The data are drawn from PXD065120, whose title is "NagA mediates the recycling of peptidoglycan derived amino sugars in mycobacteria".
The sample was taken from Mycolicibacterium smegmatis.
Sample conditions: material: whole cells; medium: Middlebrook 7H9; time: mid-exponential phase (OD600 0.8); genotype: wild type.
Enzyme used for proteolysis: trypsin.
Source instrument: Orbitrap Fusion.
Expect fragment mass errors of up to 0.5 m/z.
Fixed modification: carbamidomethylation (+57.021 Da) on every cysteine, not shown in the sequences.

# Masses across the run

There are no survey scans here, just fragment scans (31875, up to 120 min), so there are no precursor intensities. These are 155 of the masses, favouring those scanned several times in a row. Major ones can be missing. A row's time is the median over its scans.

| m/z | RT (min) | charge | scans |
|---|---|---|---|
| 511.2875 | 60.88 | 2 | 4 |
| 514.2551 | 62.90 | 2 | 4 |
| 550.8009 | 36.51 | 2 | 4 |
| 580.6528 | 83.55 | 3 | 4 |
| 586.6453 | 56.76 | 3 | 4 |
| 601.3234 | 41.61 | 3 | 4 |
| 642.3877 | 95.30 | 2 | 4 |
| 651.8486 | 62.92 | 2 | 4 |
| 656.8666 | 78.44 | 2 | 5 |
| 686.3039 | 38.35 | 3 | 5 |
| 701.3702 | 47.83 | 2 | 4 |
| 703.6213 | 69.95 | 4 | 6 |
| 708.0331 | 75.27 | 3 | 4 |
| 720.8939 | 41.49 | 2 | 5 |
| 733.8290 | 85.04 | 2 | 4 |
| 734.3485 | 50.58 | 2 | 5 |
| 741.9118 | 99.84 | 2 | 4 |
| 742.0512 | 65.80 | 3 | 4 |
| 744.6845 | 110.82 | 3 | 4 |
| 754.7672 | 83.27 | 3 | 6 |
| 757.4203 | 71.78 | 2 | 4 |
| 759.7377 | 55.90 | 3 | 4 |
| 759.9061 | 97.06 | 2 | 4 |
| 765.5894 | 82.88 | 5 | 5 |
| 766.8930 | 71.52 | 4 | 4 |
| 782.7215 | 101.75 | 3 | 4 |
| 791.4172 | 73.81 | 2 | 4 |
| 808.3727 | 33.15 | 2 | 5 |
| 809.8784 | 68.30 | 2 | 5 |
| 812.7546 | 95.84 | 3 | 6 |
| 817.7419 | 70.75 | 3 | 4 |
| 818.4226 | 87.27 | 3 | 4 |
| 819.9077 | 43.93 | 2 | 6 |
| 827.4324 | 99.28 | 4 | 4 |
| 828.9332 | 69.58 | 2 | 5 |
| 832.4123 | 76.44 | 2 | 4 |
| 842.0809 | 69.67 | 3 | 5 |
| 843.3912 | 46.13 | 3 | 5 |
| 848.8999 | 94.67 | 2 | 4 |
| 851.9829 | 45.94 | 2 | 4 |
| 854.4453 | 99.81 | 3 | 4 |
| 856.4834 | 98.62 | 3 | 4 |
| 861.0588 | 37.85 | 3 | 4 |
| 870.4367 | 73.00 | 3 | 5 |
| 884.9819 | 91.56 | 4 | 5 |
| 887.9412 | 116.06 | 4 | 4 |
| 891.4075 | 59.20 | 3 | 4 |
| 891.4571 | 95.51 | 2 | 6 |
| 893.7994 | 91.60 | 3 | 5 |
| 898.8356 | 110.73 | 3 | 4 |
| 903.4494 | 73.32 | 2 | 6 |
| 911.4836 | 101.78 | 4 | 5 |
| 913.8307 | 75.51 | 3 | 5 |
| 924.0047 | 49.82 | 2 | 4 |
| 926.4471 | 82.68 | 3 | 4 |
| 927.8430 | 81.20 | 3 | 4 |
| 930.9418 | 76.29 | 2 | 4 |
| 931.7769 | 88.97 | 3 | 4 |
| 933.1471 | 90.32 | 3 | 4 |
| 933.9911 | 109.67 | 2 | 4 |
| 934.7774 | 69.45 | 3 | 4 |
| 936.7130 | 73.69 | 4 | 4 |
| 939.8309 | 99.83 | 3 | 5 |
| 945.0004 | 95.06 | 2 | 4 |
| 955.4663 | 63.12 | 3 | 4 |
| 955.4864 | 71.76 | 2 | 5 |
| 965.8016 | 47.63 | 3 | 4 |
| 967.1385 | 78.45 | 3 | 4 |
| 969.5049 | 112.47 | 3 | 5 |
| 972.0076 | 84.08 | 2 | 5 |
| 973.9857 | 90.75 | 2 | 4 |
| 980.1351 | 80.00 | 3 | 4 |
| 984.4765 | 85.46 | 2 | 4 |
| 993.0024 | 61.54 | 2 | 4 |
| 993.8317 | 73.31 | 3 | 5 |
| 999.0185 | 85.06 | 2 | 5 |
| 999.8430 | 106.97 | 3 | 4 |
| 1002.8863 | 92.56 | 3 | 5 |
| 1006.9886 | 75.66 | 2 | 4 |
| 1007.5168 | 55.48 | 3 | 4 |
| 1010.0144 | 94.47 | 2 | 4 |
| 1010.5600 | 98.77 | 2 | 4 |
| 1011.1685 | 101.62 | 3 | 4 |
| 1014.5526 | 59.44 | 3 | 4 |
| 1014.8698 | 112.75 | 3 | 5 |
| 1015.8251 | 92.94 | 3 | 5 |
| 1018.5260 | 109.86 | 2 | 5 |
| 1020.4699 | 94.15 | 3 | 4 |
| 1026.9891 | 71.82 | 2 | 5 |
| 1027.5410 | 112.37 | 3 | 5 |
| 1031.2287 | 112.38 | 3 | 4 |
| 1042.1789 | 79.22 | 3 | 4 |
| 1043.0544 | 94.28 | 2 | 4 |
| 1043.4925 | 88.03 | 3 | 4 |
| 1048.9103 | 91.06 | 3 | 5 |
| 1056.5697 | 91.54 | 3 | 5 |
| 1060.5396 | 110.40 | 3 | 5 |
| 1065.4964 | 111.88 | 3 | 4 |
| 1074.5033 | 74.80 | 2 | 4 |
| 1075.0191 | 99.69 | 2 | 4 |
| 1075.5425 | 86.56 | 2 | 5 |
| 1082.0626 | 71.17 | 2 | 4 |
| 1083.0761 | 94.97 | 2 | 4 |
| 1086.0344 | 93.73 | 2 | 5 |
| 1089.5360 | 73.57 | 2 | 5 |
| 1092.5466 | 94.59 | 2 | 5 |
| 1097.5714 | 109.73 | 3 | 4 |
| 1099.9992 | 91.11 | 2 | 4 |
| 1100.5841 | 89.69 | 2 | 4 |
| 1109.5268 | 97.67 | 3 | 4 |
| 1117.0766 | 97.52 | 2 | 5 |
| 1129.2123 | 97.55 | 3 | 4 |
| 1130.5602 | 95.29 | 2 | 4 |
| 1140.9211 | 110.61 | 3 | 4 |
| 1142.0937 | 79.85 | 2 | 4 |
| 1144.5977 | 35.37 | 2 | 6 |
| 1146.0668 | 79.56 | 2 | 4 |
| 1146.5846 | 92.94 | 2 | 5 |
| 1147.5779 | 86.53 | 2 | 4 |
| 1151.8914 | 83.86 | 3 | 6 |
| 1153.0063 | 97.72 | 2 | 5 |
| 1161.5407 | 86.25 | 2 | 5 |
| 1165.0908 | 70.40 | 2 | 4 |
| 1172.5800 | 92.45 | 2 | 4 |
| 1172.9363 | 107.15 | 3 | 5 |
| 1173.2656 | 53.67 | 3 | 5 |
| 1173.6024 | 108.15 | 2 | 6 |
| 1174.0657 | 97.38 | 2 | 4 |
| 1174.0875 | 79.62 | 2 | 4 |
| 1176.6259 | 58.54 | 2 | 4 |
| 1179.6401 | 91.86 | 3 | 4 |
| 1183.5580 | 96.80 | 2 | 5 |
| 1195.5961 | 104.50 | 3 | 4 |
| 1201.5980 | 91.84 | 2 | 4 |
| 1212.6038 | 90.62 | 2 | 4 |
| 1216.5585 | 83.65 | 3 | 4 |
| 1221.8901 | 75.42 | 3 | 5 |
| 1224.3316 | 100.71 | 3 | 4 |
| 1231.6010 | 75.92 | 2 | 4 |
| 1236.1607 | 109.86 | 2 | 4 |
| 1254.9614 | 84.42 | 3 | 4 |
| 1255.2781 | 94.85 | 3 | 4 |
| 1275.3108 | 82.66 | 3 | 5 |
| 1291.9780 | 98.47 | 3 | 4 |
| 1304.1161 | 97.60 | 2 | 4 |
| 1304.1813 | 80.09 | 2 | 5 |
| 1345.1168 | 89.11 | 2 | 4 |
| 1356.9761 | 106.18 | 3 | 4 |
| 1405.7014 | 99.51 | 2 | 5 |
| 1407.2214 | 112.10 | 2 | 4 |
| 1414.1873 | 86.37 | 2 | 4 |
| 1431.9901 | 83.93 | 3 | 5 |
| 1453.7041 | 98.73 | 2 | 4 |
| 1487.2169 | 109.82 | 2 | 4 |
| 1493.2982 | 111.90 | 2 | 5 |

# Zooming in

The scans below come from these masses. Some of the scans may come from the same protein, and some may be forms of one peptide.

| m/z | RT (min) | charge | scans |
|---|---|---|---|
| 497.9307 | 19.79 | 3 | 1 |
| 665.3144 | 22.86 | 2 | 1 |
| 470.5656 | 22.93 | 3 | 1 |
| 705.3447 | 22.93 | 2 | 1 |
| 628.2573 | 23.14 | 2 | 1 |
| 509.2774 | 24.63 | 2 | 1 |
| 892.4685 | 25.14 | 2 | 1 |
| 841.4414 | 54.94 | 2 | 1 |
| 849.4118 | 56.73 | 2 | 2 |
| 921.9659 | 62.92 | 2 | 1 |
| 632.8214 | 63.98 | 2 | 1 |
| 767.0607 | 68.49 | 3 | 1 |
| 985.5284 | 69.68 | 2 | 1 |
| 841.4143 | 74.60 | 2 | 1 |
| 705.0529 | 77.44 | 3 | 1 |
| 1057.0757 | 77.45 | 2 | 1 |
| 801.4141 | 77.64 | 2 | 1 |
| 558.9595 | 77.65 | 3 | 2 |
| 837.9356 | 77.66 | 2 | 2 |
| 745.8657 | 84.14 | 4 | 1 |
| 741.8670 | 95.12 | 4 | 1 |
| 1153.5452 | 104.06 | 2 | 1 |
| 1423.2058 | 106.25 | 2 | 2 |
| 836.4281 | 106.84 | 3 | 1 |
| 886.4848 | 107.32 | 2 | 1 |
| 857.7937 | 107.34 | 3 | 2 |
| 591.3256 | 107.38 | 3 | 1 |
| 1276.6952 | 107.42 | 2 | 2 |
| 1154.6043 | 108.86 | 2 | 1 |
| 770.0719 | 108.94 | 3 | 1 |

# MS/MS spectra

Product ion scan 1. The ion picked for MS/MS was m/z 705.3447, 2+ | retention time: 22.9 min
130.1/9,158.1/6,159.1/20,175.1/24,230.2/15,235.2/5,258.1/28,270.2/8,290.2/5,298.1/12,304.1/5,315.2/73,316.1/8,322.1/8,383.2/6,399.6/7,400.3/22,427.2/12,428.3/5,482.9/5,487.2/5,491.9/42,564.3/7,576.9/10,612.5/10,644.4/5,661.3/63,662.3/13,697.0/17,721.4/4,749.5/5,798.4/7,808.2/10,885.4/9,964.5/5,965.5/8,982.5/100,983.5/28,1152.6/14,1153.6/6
Assignment: WAGLPSHPHHDR [firm, 99%]
Peak annotations:
| m/z | ion |
|---|---|
| 982.5 | y8 |
| 315.2 | b3 |
| 661.3 | y5 |
| 491.9 | y8++ |
| 258.1 | b2 |
| 175.1 | y1 |
| 400.3 | a4 |
| 230.2 | a2 |
| 1152.6 | y10 |
| 662.3 | y5 iso1 |
| 427.2 | y3 |
| 576.9 | y10++ |
| 612.5 | y11++ or b6 |
| 885.4 | y7 |
| 564.3 | y4 |
| 399.6 | y6++ |
| 798.4 | y6 |
| 158.1 | y1-NH3 |
| 1153.6 | y10 iso1 |
| 964.5 | y8-H2O |
| 428.3 | b4 |
| 644.4 | y5-NH3 |
| 749.5 | b7 |
| 290.2 | y2 |
| 482.9 | y8-H2O++ |
| 721.4 | a7 |

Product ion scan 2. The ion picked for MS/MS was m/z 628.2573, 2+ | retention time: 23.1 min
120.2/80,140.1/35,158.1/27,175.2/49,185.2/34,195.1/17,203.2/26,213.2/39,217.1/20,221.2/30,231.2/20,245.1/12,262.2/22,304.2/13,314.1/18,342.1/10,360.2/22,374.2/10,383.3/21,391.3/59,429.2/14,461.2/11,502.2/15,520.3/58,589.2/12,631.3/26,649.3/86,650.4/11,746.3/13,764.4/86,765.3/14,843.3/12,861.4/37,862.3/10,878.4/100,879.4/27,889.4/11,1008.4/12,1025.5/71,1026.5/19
Assignment: ETFNDEESER [firm, 99%]
Peak annotations:
| m/z | ion |
|---|---|
| 878.4 | y7 |
| 764.4 | y6 |
| 649.3 | y5 |
| 120.2 | immonium F |
| 1025.5 | y8 |
| 391.3 | y3 |
| 520.3 | y4 |
| 175.2 | y1 |
| 213.2 | b2-H2O |
| 861.4 | y7-NH3 |
| 158.1 | y1-NH3 |
| 879.4 | y7 iso1 |
| 631.3 | y5-H2O |
| 203.2 | a2 |
| 360.2 | b3-H2O |
| 231.2 | b2 |
| 1026.5 | y8 iso1 |
| 502.2 | y4-H2O |
| 765.3 | y6 iso1 |
| 304.2 | y2 |
| 746.3 | y6-H2O |
| 1008.4 | y8-NH3 |
| 650.4 | y5 iso1 |
| 862.3 | y7-NH3 iso1 |
| 374.2 | y3-NH3 |

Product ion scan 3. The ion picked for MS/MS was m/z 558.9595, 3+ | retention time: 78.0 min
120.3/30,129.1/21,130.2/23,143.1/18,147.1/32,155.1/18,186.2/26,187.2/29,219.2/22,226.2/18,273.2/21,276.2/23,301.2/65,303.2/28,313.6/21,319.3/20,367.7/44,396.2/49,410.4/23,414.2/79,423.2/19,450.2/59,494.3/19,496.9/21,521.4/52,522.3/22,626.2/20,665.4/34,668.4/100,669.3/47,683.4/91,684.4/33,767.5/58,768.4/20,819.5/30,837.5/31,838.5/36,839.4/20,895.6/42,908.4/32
Assignment: HYLPDGPGAVFAFGVK [firm, 99%]
Peak annotations:
| m/z | ion |
|---|---|
| 668.4 | y6 |
| 683.4 | b6 |
| 414.2 | b3 |
| 301.2 | b2 |
| 450.2 | y4 |
| 767.5 | y7 |
| 521.4 | y5 |
| 396.2 | b3-H2O |
| 669.3 | y6 iso1 |
| 895.6 | y9 |
| 838.5 | y8 |
| 665.4 | b6-H2O |
| 684.4 | b6 iso1 |
| 908.4 | b9 |
| 147.1 | y1 |
| 837.5 | b8 |
| 303.2 | y3 |
| 410.4 | b8-H2O++ |
| 130.2 | y1-NH3 |
| 522.3 | y5 iso1 |
| 273.2 | a2 |
| 496.9 | y10++ |
| 313.6 | b5++ |
| 129.1 | y1-H2O |
| 768.4 | y7 iso1 |
| 626.2 | b5 |
| 839.4 | y8 iso1 |
| 494.3 | b4-NH3 |

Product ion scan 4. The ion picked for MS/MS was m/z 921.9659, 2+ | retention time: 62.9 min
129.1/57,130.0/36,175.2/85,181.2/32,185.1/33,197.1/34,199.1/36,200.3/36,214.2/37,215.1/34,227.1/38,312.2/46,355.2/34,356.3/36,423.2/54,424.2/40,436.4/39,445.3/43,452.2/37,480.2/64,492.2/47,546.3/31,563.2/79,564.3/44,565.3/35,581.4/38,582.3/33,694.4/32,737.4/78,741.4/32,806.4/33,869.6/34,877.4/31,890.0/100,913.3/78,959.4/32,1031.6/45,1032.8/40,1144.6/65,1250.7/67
Assignment: NLDHIDVDAIPAAHWR [good, 90%]
Peak annotations:
| m/z | ion |
|---|---|
| 175.2 | y1 |
| 737.4 | y6 |
| 913.3 | parent-H2O++ |
| 1250.7 | y11 |
| 480.2 | b4 |

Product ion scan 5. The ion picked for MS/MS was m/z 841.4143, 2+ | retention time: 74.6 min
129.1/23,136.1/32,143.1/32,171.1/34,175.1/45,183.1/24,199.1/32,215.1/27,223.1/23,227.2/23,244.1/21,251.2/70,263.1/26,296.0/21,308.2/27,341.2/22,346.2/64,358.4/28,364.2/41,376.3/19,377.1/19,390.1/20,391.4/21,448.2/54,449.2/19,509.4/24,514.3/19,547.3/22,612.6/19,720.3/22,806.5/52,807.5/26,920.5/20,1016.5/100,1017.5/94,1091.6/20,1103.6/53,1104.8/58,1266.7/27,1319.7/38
Assignment: GLTSGYSPLGAMVASDR [firm, 99%]
Peak annotations:
| m/z | ion |
|---|---|
| 1016.5 | y10 |
| 448.2 | y4 |
| 1103.6 | y11 |
| 806.5 | y8 |
| 175.1 | y1 |
| 171.1 | b2 |
| 143.1 | a2 |
| 136.1 | immonium Y |
| 1266.7 | y12 |
| 807.5 | y8 iso1 |
| 341.2 | b4-H2O |
| 547.3 | y5 |
| 244.1 | a3 |
| 377.1 | y3 |
| 449.2 | y4 iso1 |

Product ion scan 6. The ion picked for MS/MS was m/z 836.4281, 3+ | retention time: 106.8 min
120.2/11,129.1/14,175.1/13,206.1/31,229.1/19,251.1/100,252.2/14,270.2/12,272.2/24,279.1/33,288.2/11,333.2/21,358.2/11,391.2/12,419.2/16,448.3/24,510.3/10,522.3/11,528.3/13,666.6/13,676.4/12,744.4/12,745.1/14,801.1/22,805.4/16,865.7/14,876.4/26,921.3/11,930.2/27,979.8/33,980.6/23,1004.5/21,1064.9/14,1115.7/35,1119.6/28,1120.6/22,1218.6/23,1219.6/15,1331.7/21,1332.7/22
Assignment: MFTGIVEELGVLVDKAELDDSAR [firm, 99%]
Peak annotations:
| m/z | ion |
|---|---|
| 251.1 | a2 |
| 279.1 | b2 |
| 979.8 | y18++ |
| 1119.6 | y10 |
| 930.2 | y17++ |
| 876.4 | y8 |
| 448.3 | y4 |
| 1218.6 | y11 |
| 1120.6 | y10 iso1 |
| 1332.7 | y12 iso1 |
| 801.1 | y15++ |
| 333.2 | y3 |
| 1331.7 | y12 |
| 1004.5 | y9 |
| 229.1 | y2-NH3 |
| 419.2 | b4-H2O |
| 805.4 | y7 |
| 1219.6 | y11 iso1 |
| 865.7 | y16++ |
| 1064.9 | y20++ |
| 175.1 | y1 |
| 666.6 | y12++ |
| 744.4 | y14++ |
| 676.4 | y6 |
| 120.2 | immonium F |
| 522.3 | a5 |

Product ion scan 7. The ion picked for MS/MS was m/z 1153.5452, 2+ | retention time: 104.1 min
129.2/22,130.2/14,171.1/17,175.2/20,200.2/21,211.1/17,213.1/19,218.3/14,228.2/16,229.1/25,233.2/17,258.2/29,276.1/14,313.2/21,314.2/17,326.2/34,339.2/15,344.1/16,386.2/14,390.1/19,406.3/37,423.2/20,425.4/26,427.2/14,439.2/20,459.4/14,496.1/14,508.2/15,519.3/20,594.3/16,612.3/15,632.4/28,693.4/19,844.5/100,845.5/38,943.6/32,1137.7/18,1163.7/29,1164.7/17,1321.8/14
Assignment: IGSMFACNDFGYVPDIITSAK [good, 90%]
Peak annotations:
| m/z | ion |
|---|---|
| 844.5 | y8 |
| 845.5 | y8 iso1 |
| 406.3 | y4 |
| 943.6 | y9 |
| 258.2 | b3 |
| 1163.7 | y11 |
| 632.4 | y6 |
| 129.2 | y1-H2O |
| 200.2 | y2-H2O |
| 519.3 | y5 |
| 171.1 | b2 |
| 1164.7 | y11 iso1 |
| 508.2 | a5 |
| 218.3 | y2 |

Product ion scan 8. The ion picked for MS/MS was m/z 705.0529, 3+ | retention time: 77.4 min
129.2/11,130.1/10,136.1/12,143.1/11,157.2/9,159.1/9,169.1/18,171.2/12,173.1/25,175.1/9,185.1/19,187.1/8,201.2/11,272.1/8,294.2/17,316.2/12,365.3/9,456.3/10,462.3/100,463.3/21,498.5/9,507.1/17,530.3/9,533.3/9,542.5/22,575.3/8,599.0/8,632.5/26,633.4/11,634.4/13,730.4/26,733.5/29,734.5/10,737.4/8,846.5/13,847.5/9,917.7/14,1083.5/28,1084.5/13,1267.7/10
Assignment: SIAYHGTPQGALAITGIPAFK [firm, 99%]
Peak annotations:
| m/z | ion |
|---|---|
| 462.3 | y4 |
| 733.5 | y7 |
| 1083.5 | b11 |
| 632.5 | y6 |
| 730.4 | b7 |
| 173.1 | a2 |
| 542.5 | b11++ or y11-H2O++ |
| 463.3 | y4 iso1 |
| 294.2 | y2 |
| 507.1 | b10++ or y10-H2O++ |
| 917.7 | y9 |
| 634.4 | b13++ |
| 1084.5 | b11 iso1 |
| 846.5 | y8 |
| 136.1 | immonium Y |
| 129.2 | y1-H2O |
| 201.2 | b2 |
| 633.4 | y6 iso1 |
| 1267.7 | b13 |
| 734.5 | y7 iso1 |
| 533.3 | b11-H2O++ |
| 365.3 | y3 |
| 847.5 | y8 iso1 |
| 575.3 | y5 |
| 272.1 | b3 |
| 599.0 | b12++ |

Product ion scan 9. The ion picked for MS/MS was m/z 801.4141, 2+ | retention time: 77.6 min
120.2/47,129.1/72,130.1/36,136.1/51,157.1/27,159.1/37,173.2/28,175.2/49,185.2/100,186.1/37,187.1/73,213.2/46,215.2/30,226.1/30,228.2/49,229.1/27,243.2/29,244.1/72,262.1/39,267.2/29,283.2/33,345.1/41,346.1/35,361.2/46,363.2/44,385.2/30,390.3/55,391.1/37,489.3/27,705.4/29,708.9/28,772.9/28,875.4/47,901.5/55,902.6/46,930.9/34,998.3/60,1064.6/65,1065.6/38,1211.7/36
Assignment: GEGFFYGIELVKDK [firm, 99%]
Peak annotations:
| m/z | ion |
|---|---|
| 187.1 | b2 |
| 244.1 | b3 |
| 129.1 | y1-H2O |
| 1064.6 | y9 |
| 390.3 | y3 |
| 901.5 | y8 |
| 136.1 | immonium Y |
| 120.2 | immonium F |
| 363.2 | a4 |
| 262.1 | y2 |
| 1065.6 | y9 iso1 |
| 159.1 | a2 |
| 1211.7 | y10 |
| 226.1 | b3-H2O |
| 708.9 | y12++ |
| 772.9 | y13++ |
| 489.3 | y4 |

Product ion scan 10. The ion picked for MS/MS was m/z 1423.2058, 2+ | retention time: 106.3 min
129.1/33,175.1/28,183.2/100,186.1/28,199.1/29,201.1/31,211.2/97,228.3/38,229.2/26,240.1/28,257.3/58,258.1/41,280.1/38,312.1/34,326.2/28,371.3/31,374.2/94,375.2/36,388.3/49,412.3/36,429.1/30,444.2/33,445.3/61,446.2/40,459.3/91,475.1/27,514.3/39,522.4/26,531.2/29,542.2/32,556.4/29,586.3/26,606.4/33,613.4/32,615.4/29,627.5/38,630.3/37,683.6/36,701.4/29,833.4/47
Assignment: VTPIYANASFVFNDTDDAANLFALQK [tentative, 60%]
Peak annotations:
| m/z | ion |
|---|---|
| 183.2 | b2-H2O |
| 459.3 | y4 |
| 257.3 | y2-H2O |
| 388.3 | y3 |
| 833.4 | y7 |
| 280.1 | b3-H2O |
| 129.1 | y1-H2O |
| 606.4 | y5 |
| 201.1 | b2 |
| 701.4 | y6-H2O |
| 556.4 | b5-H2O |

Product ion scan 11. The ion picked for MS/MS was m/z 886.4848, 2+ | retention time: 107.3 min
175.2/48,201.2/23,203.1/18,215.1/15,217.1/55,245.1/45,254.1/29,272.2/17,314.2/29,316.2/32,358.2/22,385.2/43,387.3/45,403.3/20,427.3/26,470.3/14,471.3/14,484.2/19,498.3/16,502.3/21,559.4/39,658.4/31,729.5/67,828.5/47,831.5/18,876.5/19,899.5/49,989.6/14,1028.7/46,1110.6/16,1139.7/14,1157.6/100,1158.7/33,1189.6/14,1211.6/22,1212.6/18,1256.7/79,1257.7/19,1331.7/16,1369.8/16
Assignment: MLASLVEEAVAVGDLVR [firm, 99%]
Peak annotations:
| m/z | ion |
|---|---|
| 1157.6 | y11 |
| 1256.7 | y12 |
| 729.5 | y7 |
| 217.1 | a2 |
| 899.5 | y9 |
| 175.2 | y1 |
| 828.5 | y8 |
| 1028.7 | y10 |
| 245.1 | b2 |
| 387.3 | y3 |
| 385.2 | b4-H2O |
| 559.4 | y5 |
| 1158.7 | y11 iso1 |
| 316.2 | b3 |
| 658.4 | y6 |
| 502.3 | y4 |
| 403.3 | b4 |
| 1257.7 | y12 iso1 |
| 1369.8 | y13 |
| 498.3 | b5-H2O |
| 1139.7 | y11-H2O |

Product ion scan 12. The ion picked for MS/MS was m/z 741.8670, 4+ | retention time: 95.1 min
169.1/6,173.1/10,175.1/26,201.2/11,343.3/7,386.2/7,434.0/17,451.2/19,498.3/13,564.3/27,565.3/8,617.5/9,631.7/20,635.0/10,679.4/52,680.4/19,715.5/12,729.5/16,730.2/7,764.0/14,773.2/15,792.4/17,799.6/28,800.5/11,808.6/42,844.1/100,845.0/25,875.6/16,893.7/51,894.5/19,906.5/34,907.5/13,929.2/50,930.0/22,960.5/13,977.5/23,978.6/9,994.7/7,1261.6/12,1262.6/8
Assignment: TVFGHGYTFGGHPVSAAVAMANLDIFER [firm, 99%]
Peak annotations:
| m/z | ion |
|---|---|
| 844.1 | b17++ |
| 679.4 | y5 |
| 893.7 | b18++ |
| 929.2 | b19++ |
| 808.6 | b16++ |
| 906.5 | y7 |
| 799.6 | b16-H2O++ |
| 564.3 | y4 |
| 175.1 | y1 |
| 977.5 | y8 |
| 680.4 | y5 iso1 |
| 451.2 | y3 |
| 792.4 | y6 |
| 729.5 | b14++ |
| 773.2 | b15++ |
| 764.0 | b15-H2O++ |
| 907.5 | y7 iso1 |
| 960.5 | y8-NH3 |
| 1261.6 | b12 |
| 201.2 | b2 |
| 173.1 | a2 |
| 978.6 | y8 iso1 |
| 565.3 | y4 iso1 |
| 1262.6 | b12 iso1 |
| 994.7 | b20++ |

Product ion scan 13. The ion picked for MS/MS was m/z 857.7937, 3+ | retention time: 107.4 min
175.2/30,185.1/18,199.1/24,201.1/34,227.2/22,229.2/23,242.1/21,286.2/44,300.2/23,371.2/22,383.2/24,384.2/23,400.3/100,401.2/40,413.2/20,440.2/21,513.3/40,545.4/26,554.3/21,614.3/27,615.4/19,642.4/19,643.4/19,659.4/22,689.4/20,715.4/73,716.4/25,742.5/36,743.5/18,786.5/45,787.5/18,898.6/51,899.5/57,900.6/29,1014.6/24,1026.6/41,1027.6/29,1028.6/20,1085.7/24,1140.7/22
Assignment: LIYAEVISNPSGEIADLAGLAEVAR [good, 90%]
Peak annotations:
| m/z | ion |
|---|---|
| 715.4 | y7 |
| 899.5 | y9 |
| 786.5 | y8 |
| 175.2 | y1 |
| 900.6 | y9 iso1 |
| 545.4 | y5 |
| 716.4 | y7 iso1 |
| 199.1 | a2 |
| 1014.6 | y10 |
| 1085.7 | y11 |
| 229.2 | y2-NH3 |
| 227.2 | b2 |
| 689.4 | b6 |
| 787.5 | y8 iso1 |

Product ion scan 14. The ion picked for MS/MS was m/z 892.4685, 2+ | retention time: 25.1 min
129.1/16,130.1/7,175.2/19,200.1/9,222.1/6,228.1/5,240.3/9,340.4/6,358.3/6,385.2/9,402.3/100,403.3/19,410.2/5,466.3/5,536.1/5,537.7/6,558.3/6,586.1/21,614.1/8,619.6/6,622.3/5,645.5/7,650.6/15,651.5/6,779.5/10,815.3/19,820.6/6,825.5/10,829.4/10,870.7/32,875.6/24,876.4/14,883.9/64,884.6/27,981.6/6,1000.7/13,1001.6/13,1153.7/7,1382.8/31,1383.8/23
Assignment: KQVEEATPVREDLGGR [good, 90%]
Peak annotations:
| m/z | ion |
|---|---|
| 402.3 | y4 |
| 883.9 | parent-H2O++ |
| 1382.8 | b12 |
| 1383.8 | b12 iso1 |
| 586.1 | y11++ |
| 175.2 | y1 |
| 403.3 | y4 iso1 |
| 650.6 | y12++ |
| 240.3 | b2-NH3 |
| 1153.7 | y11-NH3 |
| 981.6 | y9-NH3 |

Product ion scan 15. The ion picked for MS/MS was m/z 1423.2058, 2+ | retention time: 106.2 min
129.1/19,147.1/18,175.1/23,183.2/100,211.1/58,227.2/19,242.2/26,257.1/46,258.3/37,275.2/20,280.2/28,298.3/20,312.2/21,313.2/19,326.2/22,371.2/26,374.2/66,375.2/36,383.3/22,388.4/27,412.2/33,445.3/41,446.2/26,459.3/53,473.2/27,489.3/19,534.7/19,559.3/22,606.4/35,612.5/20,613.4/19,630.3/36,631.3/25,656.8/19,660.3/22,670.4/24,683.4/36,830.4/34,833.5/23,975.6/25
Assignment: VTPIYANASFVFNDTDDAANLFALQK [good, 90%]
Peak annotations:
| m/z | ion |
|---|---|
| 183.2 | b2-H2O |
| 459.3 | y4 |
| 257.1 | y2-H2O |
| 606.4 | y5 |
| 830.4 | b8 |
| 280.2 | b3-H2O |
| 388.4 | y3 |
| 371.2 | y3-NH3 |
| 975.6 | y9 |
| 833.5 | y7 |
| 383.3 | a4 |
| 298.3 | b3 |
| 275.2 | y2 |
| 129.1 | y1-H2O |
| 147.1 | y1 |

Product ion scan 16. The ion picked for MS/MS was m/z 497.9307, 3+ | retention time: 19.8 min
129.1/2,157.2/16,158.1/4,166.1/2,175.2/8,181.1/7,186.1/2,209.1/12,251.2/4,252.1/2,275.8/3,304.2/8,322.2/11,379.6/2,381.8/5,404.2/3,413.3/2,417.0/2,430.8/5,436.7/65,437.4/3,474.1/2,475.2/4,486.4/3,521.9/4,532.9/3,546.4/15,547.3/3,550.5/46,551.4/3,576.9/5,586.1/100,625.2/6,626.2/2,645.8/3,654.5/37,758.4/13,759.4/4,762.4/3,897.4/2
Assignment: AIHAGQRPDAATGAR [firm, 99%]
Peak annotations:
| m/z | ion |
|---|---|
| 586.1 | y12++ |
| 436.7 | y13+++ |
| 550.5 | y11++ |
| 654.5 | y13++ |
| 157.2 | a2 or y1-H2O |
| 546.4 | y6 |
| 758.4 | y8 |
| 322.2 | b3 |
| 175.2 | y1 |
| 304.2 | b3-H2O |
| 576.9 | y12-H2O++ |
| 475.2 | y5 |
| 759.4 | y8 iso1 |
| 521.9 | y10++ |
| 547.3 | y6 iso1 |
| 404.2 | y4 |
| 379.6 | y8++ |

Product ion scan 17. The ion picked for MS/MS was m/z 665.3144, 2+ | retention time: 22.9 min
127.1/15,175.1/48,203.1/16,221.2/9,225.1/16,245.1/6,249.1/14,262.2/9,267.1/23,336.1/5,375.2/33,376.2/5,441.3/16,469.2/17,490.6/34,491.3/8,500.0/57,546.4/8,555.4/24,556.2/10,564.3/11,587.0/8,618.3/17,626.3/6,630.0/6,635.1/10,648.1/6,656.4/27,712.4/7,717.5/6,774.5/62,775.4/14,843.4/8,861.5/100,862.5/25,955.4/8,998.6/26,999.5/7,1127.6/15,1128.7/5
Assignment: AMEHSGVQDISR [firm, 99%]
Peak annotations:
| m/z | ion |
|---|---|
| 861.5 | y8 |
| 774.5 | y7 |
| 500.0 | y9++ |
| 175.1 | y1 or a2 |
| 375.2 | y3 |
| 656.4 | parent-H2O++ |
| 998.6 | y9 |
| 862.5 | y8 iso1 |
| 555.4 | y10-H2O++ |
| 618.3 | y5 |
| 469.2 | b4 |
| 441.3 | a4 |
| 203.1 | b2 |
| 1127.6 | y10 |
| 775.4 | y7 iso1 |
| 564.3 | y10++ |
| 556.2 | b5 |
| 262.2 | y2 |
| 955.4 | b9 |
| 843.4 | y8-H2O |
| 999.5 | y9 iso1 |
| 712.4 | b7 |
| 630.0 | y11++ |
| 245.1 | y2-NH3 |
| 717.5 | y6 |
| 376.2 | y3 iso1 |
| 1128.7 | y10 iso1 |

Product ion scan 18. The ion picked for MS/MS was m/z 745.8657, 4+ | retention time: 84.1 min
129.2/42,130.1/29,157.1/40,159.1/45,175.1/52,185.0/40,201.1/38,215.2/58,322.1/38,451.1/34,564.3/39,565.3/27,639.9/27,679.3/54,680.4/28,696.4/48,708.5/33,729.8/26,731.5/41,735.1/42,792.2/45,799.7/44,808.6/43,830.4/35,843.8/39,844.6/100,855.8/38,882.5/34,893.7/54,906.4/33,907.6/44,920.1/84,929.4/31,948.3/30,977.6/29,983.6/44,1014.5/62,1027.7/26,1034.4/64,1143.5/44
Relative to scan 12, this peptide measures about 15.99 Da heavier. The peaks in common include scan 12's b18++, y1, y3, y4, y5, y6, y7 and y8.
Assignment: TVFGHGYTFGGHPVSAAVAM[Oxidation]ANLDIFER [good, 90%]
Peak annotations:
| m/z | ion |
|---|---|
| 679.3 | y5 |
| 893.7 | b18++ |
| 175.1 | y1 |
| 792.2 | y6 |
| 808.6 | b16++ |
| 157.1 | y1-H2O |
| 564.3 | y4 |
| 843.8 | b17++ |
| 201.1 | b2 |
| 451.1 | y3 |
| 906.4 | y7 |
| 929.4 | y17++ or b19++ |
| 948.3 | y18-H2O++ |
| 977.6 | y8 |
| 680.4 | y5 iso1 |
| 729.8 | b14++ |

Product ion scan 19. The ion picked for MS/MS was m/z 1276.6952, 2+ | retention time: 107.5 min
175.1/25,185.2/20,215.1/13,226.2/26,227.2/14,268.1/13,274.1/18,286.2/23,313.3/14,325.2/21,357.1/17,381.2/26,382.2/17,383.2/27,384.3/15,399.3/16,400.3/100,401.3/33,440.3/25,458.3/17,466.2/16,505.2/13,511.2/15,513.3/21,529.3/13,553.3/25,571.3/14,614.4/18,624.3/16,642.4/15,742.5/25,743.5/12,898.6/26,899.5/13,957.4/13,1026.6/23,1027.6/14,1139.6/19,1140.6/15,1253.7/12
Assignment: DLGATLAPQSAFQLLQGVQTLPQR [firm, 99%]
Peak annotations:
| m/z | ion |
|---|---|
| 400.3 | y3 |
| 401.3 | y3 iso1 |
| 383.2 | y3-NH3 |
| 898.6 | y8 |
| 742.5 | y6 |
| 175.1 | y1 |
| 553.3 | b6-H2O |
| 440.3 | b5-H2O |
| 286.2 | b3 |
| 1026.6 | y9 |
| 513.3 | y4 |
| 1139.6 | y10 |
| 614.4 | y5 |
| 458.3 | b5 |
| 357.1 | b4 |
| 624.3 | b7-H2O |
| 642.4 | b7 |
| 1140.6 | y10 iso1 |
| 1027.6 | y9 iso1 |
| 571.3 | b6 |
| 899.5 | y8 iso1 |
| 268.1 | b3-H2O |
| 743.5 | y6 iso1 |

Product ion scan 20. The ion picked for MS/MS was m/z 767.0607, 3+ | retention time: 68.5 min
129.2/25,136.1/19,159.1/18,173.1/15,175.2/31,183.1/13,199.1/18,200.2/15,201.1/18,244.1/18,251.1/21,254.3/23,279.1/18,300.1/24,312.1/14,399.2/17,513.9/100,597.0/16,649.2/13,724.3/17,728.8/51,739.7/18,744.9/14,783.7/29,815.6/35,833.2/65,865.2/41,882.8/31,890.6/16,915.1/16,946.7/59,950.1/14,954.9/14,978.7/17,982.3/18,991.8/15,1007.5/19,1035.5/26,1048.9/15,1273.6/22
Assignment: DAGFLIEELREPRPTEEAAR [good, 90%]
Peak annotations:
| m/z | ion |
|---|---|
| 513.9 | y9++ |
| 833.2 | y14-H2O++ |
| 728.8 | y19+++ |
| 175.2 | y1 |
| 300.1 | y3-NH3 |
| 1273.6 | b11 |
| 159.1 | a2 or y3++ |
| 244.1 | b3 |
| 991.8 | b17++ |
| 954.9 | y16++ |

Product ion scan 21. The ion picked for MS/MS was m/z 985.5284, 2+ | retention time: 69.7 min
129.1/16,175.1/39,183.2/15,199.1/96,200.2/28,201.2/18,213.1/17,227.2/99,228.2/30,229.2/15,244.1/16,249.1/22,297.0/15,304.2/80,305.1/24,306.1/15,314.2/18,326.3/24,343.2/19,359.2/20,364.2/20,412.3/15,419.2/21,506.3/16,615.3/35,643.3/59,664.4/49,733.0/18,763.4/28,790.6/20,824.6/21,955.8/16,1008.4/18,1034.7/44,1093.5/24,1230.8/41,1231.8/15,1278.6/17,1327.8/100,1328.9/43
Assignment: AAYAEHPPVPLPGVPDAIR [good, 90%]
Peak annotations:
| m/z | ion |
|---|---|
| 1327.8 | y13 |
| 643.3 | b6 |
| 664.4 | y13++ |
| 1034.7 | y10 |
| 1328.9 | y13 iso1 |
| 1230.8 | y12 |
| 175.1 | y1 |
| 615.3 | a6 |
| 824.6 | y8 |
| 359.2 | b4-H2O or y3 |
| 733.0 | y14++ |
| 506.3 | b5 |
| 1231.8 | y12 iso1 |

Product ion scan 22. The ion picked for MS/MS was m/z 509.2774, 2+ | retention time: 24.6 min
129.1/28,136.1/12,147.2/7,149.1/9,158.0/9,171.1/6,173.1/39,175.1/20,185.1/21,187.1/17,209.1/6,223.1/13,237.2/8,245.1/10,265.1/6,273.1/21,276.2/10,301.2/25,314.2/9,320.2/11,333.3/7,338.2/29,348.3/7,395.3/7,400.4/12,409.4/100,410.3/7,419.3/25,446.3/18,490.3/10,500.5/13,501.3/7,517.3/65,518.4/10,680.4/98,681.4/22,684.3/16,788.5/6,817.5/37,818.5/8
Assignment: TVHYALASR [firm, 99%]
Peak annotations:
| m/z | ion |
|---|---|
| 409.4 | y7++ |
| 680.4 | y6 |
| 517.3 | y5 |
| 173.1 | a2 |
| 817.5 | y7 |
| 338.2 | b3 |
| 681.4 | y6 iso1 |
| 175.1 | y1 |
| 446.3 | y4 |
| 500.5 | parent-H2O++ |
| 400.4 | y7-H2O++ |
| 136.1 | immonium Y |
| 320.2 | b3-H2O |
| 245.1 | y2-NH3 |
| 518.4 | y5 iso1 |
| 158.0 | y1-NH3 |
| 818.5 | y7 iso1 |
| 333.3 | y3 |
| 501.3 | b4 |

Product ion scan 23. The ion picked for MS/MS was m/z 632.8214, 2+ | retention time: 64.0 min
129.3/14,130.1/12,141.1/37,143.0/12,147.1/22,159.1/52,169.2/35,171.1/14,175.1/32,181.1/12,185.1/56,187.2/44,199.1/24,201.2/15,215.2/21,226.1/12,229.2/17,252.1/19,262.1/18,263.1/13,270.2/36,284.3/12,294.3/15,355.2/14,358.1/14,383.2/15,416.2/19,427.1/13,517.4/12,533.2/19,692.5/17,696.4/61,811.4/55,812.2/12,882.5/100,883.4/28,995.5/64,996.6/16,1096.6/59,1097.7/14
Assignment: APTLADTAMFAR [firm, 99%]
Peak annotations:
| m/z | ion |
|---|---|
| 882.5 | y8 |
| 995.5 | y9 |
| 696.4 | y6 |
| 1096.6 | y10 |
| 811.4 | y7 |
| 141.1 | a2 |
| 270.2 | b3 |
| 169.2 | b2 |
| 175.1 | y1 |
| 883.4 | y8 iso1 |
| 252.1 | b3-H2O |
| 229.2 | y2-NH3 |
| 996.6 | y9 iso1 |
| 383.2 | b4 |
| 355.2 | a4 |
| 1097.7 | y10 iso1 |
| 812.2 | y7 iso1 |

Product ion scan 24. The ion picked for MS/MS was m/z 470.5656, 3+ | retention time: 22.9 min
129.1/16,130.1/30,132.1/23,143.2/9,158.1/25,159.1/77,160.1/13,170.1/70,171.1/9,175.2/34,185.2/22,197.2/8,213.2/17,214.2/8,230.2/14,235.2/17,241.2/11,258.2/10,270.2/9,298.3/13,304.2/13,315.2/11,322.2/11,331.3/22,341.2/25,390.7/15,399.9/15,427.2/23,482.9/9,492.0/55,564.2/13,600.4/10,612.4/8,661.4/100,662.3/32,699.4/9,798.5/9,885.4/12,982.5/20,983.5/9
The same neutral mass as scan 1, at another charge and at about the same time. Recurring here: that scan's y3, y4, y5, y6, y6++, y7, y8 and y8++.
Assignment: WAGLPSHPHHDR [firm, 99%]
Peak annotations:
| m/z | ion |
|---|---|
| 661.4 | y5 |
| 159.1 | immonium W |
| 492.0 | y8++ |
| 175.2 | y1 |
| 662.3 | y5 iso1 |
| 158.1 | y1-NH3 or b3++ |
| 427.2 | y3 |
| 331.3 | y5++ |
| 982.5 | y8 |
| 390.7 | y6-H2O++ |
| 399.9 | y6++ |
| 230.2 | a2 |
| 564.2 | y4 |
| 885.4 | y7 |
| 315.2 | b3 |
| 258.2 | b2 |
| 482.9 | y8-H2O++ |
| 798.5 | y6 |
| 612.4 | b6 or y11++ |

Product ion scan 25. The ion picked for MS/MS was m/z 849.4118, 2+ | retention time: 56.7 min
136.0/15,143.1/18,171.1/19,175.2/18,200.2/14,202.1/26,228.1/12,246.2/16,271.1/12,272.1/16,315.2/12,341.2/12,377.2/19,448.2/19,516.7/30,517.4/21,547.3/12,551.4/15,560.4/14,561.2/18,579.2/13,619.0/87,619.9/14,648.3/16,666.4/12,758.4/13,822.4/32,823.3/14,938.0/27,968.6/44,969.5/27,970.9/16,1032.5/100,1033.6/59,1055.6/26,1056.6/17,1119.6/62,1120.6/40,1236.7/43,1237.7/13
Against scan 5, this peptide measures about 15.99 Da heavier. The peaks in common include scan 5's b2, y1, y3, y4 and y5. Moved by the same mass: scan 5's y8 to 822.4, y10 to 1032.5, y11 to 1119.6.
Assignment: GLTSGYSPLGAM[Oxidation]VASDR [firm, 99%]
Peak annotations:
| m/z | ion |
|---|---|
| 1032.5 | y10 |
| 1119.6 | y11 |
| 1033.6 | y10 iso1 |
| 1120.6 | y11 iso1 |
| 822.4 | y8 |
| 516.7 | y10++ |
| 377.2 | y3 |
| 171.1 | b2 |
| 448.2 | y4 |
| 175.2 | y1 |
| 143.1 | a2 |
| 561.2 | b6-H2O |
| 648.3 | b7-H2O |
| 272.1 | b3 |
| 551.4 | a6 or y11-H2O++ |
| 136.0 | immonium Y |
| 560.4 | y11++ |
| 823.3 | y8 iso1 |
| 579.2 | b6 |
| 666.4 | b7 |
| 341.2 | b4-H2O |
| 547.3 | y5 |

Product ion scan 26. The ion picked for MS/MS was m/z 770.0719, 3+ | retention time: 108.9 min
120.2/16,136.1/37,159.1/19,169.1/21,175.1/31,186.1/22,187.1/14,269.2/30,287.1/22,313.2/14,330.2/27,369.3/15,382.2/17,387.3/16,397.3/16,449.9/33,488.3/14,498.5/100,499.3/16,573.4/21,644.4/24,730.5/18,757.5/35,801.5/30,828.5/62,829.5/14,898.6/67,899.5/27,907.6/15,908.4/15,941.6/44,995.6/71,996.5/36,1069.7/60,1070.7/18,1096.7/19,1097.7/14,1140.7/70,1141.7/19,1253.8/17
Assignment: LSFFPLWSYATPPAIELAER [firm, 99%]
Peak annotations:
| m/z | ion |
|---|---|
| 498.5 | y9++ |
| 995.6 | y9 |
| 898.6 | y8 |
| 136.1 | immonium Y |
| 996.5 | y9 iso1 |
| 449.9 | y8++ |
| 175.1 | y1 |
| 801.5 | y7 |
| 899.5 | y8 iso1 |
| 330.2 | b3-H2O |
| 287.1 | y2-NH3 |
| 159.1 | immonium W |
| 1096.7 | y10 |
| 730.5 | y6 |
| 120.2 | immonium F |
| 907.6 | y16++ |
| 1097.7 | y10 iso1 |
| 488.3 | y4 |

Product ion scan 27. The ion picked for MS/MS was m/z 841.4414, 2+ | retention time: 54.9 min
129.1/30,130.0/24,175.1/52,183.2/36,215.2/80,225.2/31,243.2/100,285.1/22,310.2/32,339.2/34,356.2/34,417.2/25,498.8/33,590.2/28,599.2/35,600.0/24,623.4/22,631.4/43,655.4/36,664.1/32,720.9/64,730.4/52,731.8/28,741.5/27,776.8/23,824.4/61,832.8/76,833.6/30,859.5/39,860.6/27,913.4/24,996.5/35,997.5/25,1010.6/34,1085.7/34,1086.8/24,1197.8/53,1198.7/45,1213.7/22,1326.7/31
Assignment: ELLESNHEVTLLER [firm, 99%]
Peak annotations:
| m/z | ion |
|---|---|
| 243.2 | b2 |
| 215.2 | a2 |
| 832.8 | parent-H2O++ |
| 1197.8 | y10 |
| 175.1 | y1 |
| 730.4 | y6 |
| 1198.7 | y10 iso1 |
| 631.4 | y5 |
| 859.5 | y7 |
| 996.5 | y8 |
| 599.2 | y10++ |
| 356.2 | b3 |
| 498.8 | y8++ |
| 664.1 | y11++ |
| 1326.7 | y11 |
| 225.2 | b2-H2O |
| 860.6 | y7 iso1 |
| 997.5 | y8 iso1 |
| 417.2 | y3 |
| 776.8 | y13++ |

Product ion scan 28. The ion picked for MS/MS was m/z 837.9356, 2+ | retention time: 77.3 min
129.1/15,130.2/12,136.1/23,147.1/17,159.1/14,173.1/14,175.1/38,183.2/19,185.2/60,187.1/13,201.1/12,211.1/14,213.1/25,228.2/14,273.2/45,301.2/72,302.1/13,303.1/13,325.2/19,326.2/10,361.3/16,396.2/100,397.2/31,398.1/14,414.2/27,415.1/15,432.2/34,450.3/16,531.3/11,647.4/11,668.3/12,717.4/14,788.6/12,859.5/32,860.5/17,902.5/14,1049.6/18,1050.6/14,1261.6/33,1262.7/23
The same neutral mass as scan 3, in a different charge state. Shared peaks include that scan's b2, b3, y1, y4 and y6.
Assignment: HYLPDGPGAVFAFGVK [good, 90%]
Peak annotations:
| m/z | ion |
|---|---|
| 396.2 | b3-H2O |
| 301.2 | b2 |
| 273.2 | a2 |
| 432.2 | y4-H2O |
| 1261.6 | y13 |
| 397.2 | b3-H2O iso1 |
| 414.2 | b3 |
| 136.1 | immonium Y |
| 1262.7 | y13 iso1 |
| 1049.6 | y11 |
| 147.1 | y1 |
| 450.3 | y4 |
| 129.1 | y1-H2O |
| 1050.6 | y11 iso1 |
| 228.2 | y2-H2O |
| 668.3 | y6 |

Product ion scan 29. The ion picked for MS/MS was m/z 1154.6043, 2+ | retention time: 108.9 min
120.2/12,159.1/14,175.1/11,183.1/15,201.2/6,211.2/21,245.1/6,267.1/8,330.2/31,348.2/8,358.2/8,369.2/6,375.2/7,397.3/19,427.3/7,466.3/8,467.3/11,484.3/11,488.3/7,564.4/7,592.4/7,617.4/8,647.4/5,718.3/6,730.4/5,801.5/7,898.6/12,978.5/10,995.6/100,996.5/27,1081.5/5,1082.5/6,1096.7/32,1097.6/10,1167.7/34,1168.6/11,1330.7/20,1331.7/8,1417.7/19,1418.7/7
Same neutral mass as scan 26, in a different charge state and at about the same time. The peaks in common include scan 26's y1, y4, y6, y7, y8, y9 and y10.
Assignment: LSFFPLWSYATPPAIELAER [firm, 99%]
Peak annotations:
| m/z | ion |
|---|---|
| 995.6 | y9 |
| 1167.7 | y11 |
| 1096.7 | y10 |
| 330.2 | b3-H2O |
| 996.5 | y9 iso1 |
| 1330.7 | y12 |
| 1417.7 | y13 |
| 183.1 | b2-H2O |
| 159.1 | immonium W |
| 898.6 | y8 |
| 120.2 | immonium F |
| 175.1 | y1 |
| 467.3 | a4 |
| 1168.6 | y11 iso1 |
| 978.5 | b8 |
| 1097.6 | y10 iso1 |
| 358.2 | y3-NH3 |
| 617.4 | y5 |
| 348.2 | b3 |
| 1331.7 | y12 iso1 |
| 1418.7 | y13 iso1 |
| 375.2 | y3 |
| 564.4 | a5 |
| 488.3 | y4 |
| 592.4 | b5 |
| 801.5 | y7 |
| 201.2 | b2 |
| 730.4 | y6 |

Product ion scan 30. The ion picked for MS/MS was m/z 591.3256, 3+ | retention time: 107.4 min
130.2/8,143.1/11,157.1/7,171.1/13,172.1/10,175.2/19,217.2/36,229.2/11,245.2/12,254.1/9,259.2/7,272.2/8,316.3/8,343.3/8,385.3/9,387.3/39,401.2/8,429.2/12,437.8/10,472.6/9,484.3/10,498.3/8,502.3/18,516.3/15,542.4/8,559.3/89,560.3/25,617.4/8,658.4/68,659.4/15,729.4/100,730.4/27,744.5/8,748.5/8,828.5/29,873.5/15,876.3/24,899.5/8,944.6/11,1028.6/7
The same neutral mass as scan 11, at another charge and at about the same time. The peaks in common include that scan's y3, y4, y5, y6, y7, y8, y9 and y10.
Assignment: MLASLVEEAVAVGDLVR [firm, 99%]
Peak annotations:
| m/z | ion |
|---|---|
| 729.4 | y7 |
| 559.3 | y5 |
| 658.4 | y6 |
| 387.3 | y3 |
| 217.2 | a2 |
| 828.5 | y8 |
| 730.4 | y7 iso1 |
| 560.3 | y5 iso1 |
| 175.2 | y1 |
| 502.3 | y4 |
| 873.5 | b8 |
| 659.4 | y6 iso1 |
| 516.3 | b5 |
| 245.2 | b2 |
| 944.6 | b9 |
| 484.3 | y4-H2O |
| 472.6 | b9++ |
| 385.3 | b4-H2O |
| 744.5 | b7 |
| 498.3 | b5-H2O |
| 316.3 | b3 |
| 899.5 | y9 |
| 542.4 | y5-NH3 |
| 157.1 | y1-H2O |
| 1028.6 | y10 |

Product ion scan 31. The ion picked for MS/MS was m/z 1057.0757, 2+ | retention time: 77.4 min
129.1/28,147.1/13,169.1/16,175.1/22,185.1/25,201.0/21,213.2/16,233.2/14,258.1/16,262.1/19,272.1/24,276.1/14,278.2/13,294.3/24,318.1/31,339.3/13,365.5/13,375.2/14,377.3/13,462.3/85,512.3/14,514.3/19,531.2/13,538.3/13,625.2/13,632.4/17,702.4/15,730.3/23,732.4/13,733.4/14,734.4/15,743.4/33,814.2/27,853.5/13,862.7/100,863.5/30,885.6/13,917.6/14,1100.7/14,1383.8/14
The same neutral mass as scan 8, in a different charge state and at about the same time. Shared peaks include that scan's b2, b3, b7, y2, y4, y6, y7 and y9.
Assignment: SIAYHGTPQGALAITGIPAFK [firm, 99%]
Peak annotations:
| m/z | ion |
|---|---|
| 462.3 | y4 |
| 743.4 | y15++ |
| 129.1 | y1-H2O |
| 294.3 | y2 |
| 272.1 | b3 |
| 730.3 | b7 |
| 201.0 | b2 |
| 632.4 | y6 |
| 702.4 | a7 |
| 1383.8 | y14 |
| 276.1 | y2-H2O |
| 733.4 | y7 |
| 917.6 | y9 |
| 147.1 | y1 |

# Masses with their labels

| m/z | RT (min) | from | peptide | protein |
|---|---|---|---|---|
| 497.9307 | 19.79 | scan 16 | AIHAGQRPDAATGAR | O-acetylhomoserine/O-acetylserine sulfhydrylase (I7FCS7) |
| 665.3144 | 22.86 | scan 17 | AMEHSGVQDISR | Phosphonoacetaldehyde hydrolase (A0R0I8) |
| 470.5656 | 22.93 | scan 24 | WAGLPSHPHHDR | O-acetylhomoserine/O-acetylserine sulfhydrylase (I7FCS7) |
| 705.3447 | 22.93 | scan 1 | WAGLPSHPHHDR | O-acetylhomoserine/O-acetylserine sulfhydrylase (I7FCS7) |
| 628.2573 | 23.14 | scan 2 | ETFNDEESER | Aminotransferase class III (I7F950) |
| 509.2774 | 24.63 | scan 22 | TVHYALASR | LmbE family protein (I7G5K5) |
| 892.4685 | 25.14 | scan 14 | KQVEEATPVREDLGGR | LmbE family protein (I7G5K5) |
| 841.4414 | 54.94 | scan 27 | ELLESNHEVTLLER | Trk system potassium uptake protein TrkA (A0QW13) |
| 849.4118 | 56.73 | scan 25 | GLTSGYSPLGAM[Oxidation]VASDR | Aminotransferase class III (I7F950) |
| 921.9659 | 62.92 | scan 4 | NLDHIDVDAIPAAHWR | Trk system potassium uptake protein TrkA (A0QW13) |
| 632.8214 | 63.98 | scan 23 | APTLADTAMFAR | Aminopyrimidine aminohydrolase (A0QXZ4) |
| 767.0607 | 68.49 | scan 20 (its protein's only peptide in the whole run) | DAGFLIEELREPRPTEEAAR | Methyltransferase type 11 (I7GAW2) (rests on one peptide) |
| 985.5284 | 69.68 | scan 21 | AAYAEHPPVPLPGVPDAIR | Phosphonoacetaldehyde hydrolase (A0R0I8) |
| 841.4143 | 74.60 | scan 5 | GLTSGYSPLGAMVASDR | Aminotransferase class III (I7F950) |
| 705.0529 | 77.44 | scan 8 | SIAYHGTPQGALAITGIPAFK | Aminotransferase class III (I7F950) |
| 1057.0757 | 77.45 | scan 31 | SIAYHGTPQGALAITGIPAFK | Aminotransferase class III (I7F950) |
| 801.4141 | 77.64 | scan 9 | GEGFFYGIELVKDK | Aminotransferase class III (I7F950) |
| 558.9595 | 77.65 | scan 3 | HYLPDGPGAVFAFGVK | O-acetylhomoserine/O-acetylserine sulfhydrylase (I7FCS7) |
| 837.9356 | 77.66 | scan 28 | HYLPDGPGAVFAFGVK | O-acetylhomoserine/O-acetylserine sulfhydrylase (I7FCS7) |
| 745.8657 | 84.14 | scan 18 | TVFGHGYTFGGHPVSAAVAM[Oxidation]ANLDIFER | Aminotransferase class III (I7F950) |
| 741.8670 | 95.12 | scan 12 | TVFGHGYTFGGHPVSAAVAMANLDIFER | Aminotransferase class III (I7F950) |
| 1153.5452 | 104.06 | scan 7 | IGSMFACNDFGYVPDIITSAK | Aminotransferase class III (I7F950) |
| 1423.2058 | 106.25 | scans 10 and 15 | VTPIYANASFVFNDTDDAANLFALQK | O-acetylhomoserine/O-acetylserine sulfhydrylase (I7FCS7) |
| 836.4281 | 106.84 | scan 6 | MFTGIVEELGVLVDKAELDDSAR | ribE |
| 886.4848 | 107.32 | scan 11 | MLASLVEEAVAVGDLVR | Trk system potassium uptake protein TrkA (A0QW13) |
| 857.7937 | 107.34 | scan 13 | LIYAEVISNPSGEIADLAGLAEVAR | O-acetylhomoserine/O-acetylserine sulfhydrylase (I7FCS7) |
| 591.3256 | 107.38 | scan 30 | MLASLVEEAVAVGDLVR | Trk system potassium uptake protein TrkA (A0QW13) |
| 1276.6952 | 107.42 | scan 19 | DLGATLAPQSAFQLLQGVQTLPQR | O-acetylhomoserine/O-acetylserine sulfhydrylase (I7FCS7) |
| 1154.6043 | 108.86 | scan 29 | LSFFPLWSYATPPAIELAER | Aminotransferase class III (I7F950) |
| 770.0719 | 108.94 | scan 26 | LSFFPLWSYATPPAIELAER | Aminotransferase class III (I7F950) |

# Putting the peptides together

- Scans 1, 3, 13, 15, 16, 19, 24 and 28: 6 peptides of O-acetylhomoserine/O-acetylserine sulfhydrylase (MSMEI_0232, I7FCS7). These scans cover residues 12-52, 151-175, 270-293, 319-330 and 333-348 of its 431 residues. Scan 10 may belong here too.
- Scans 2, 5, 7, 8, 9, 12, 18, 25, 26, 29 and 31: 7 peptides of Aminotransferase class III (MSMEI_1623, I7F950). These scans cover residues 88-107, 155-175, 275-312, 322-349, 381-394 and 398-407 of its 465 residues.
- Scans 4, 11, 27 and 30: 3 peptides of Trk system potassium uptake protein TrkA (MSMEG_2769, A0QW13). These scans cover residues 18-47 and 122-138 of its 222 residues.
- Scans 14 and 22: 2 peptides of LmbE family protein (MSMEI_2000, I7G5K5). These scans cover residues 48-56 and 207-222 of its 232 residues.
- Scans 17 and 21: 2 peptides of Phosphonoacetaldehyde hydrolase (MSMEG_4401, A0R0I8). These scans cover residues 91-109 and 166-177 of its 241 residues.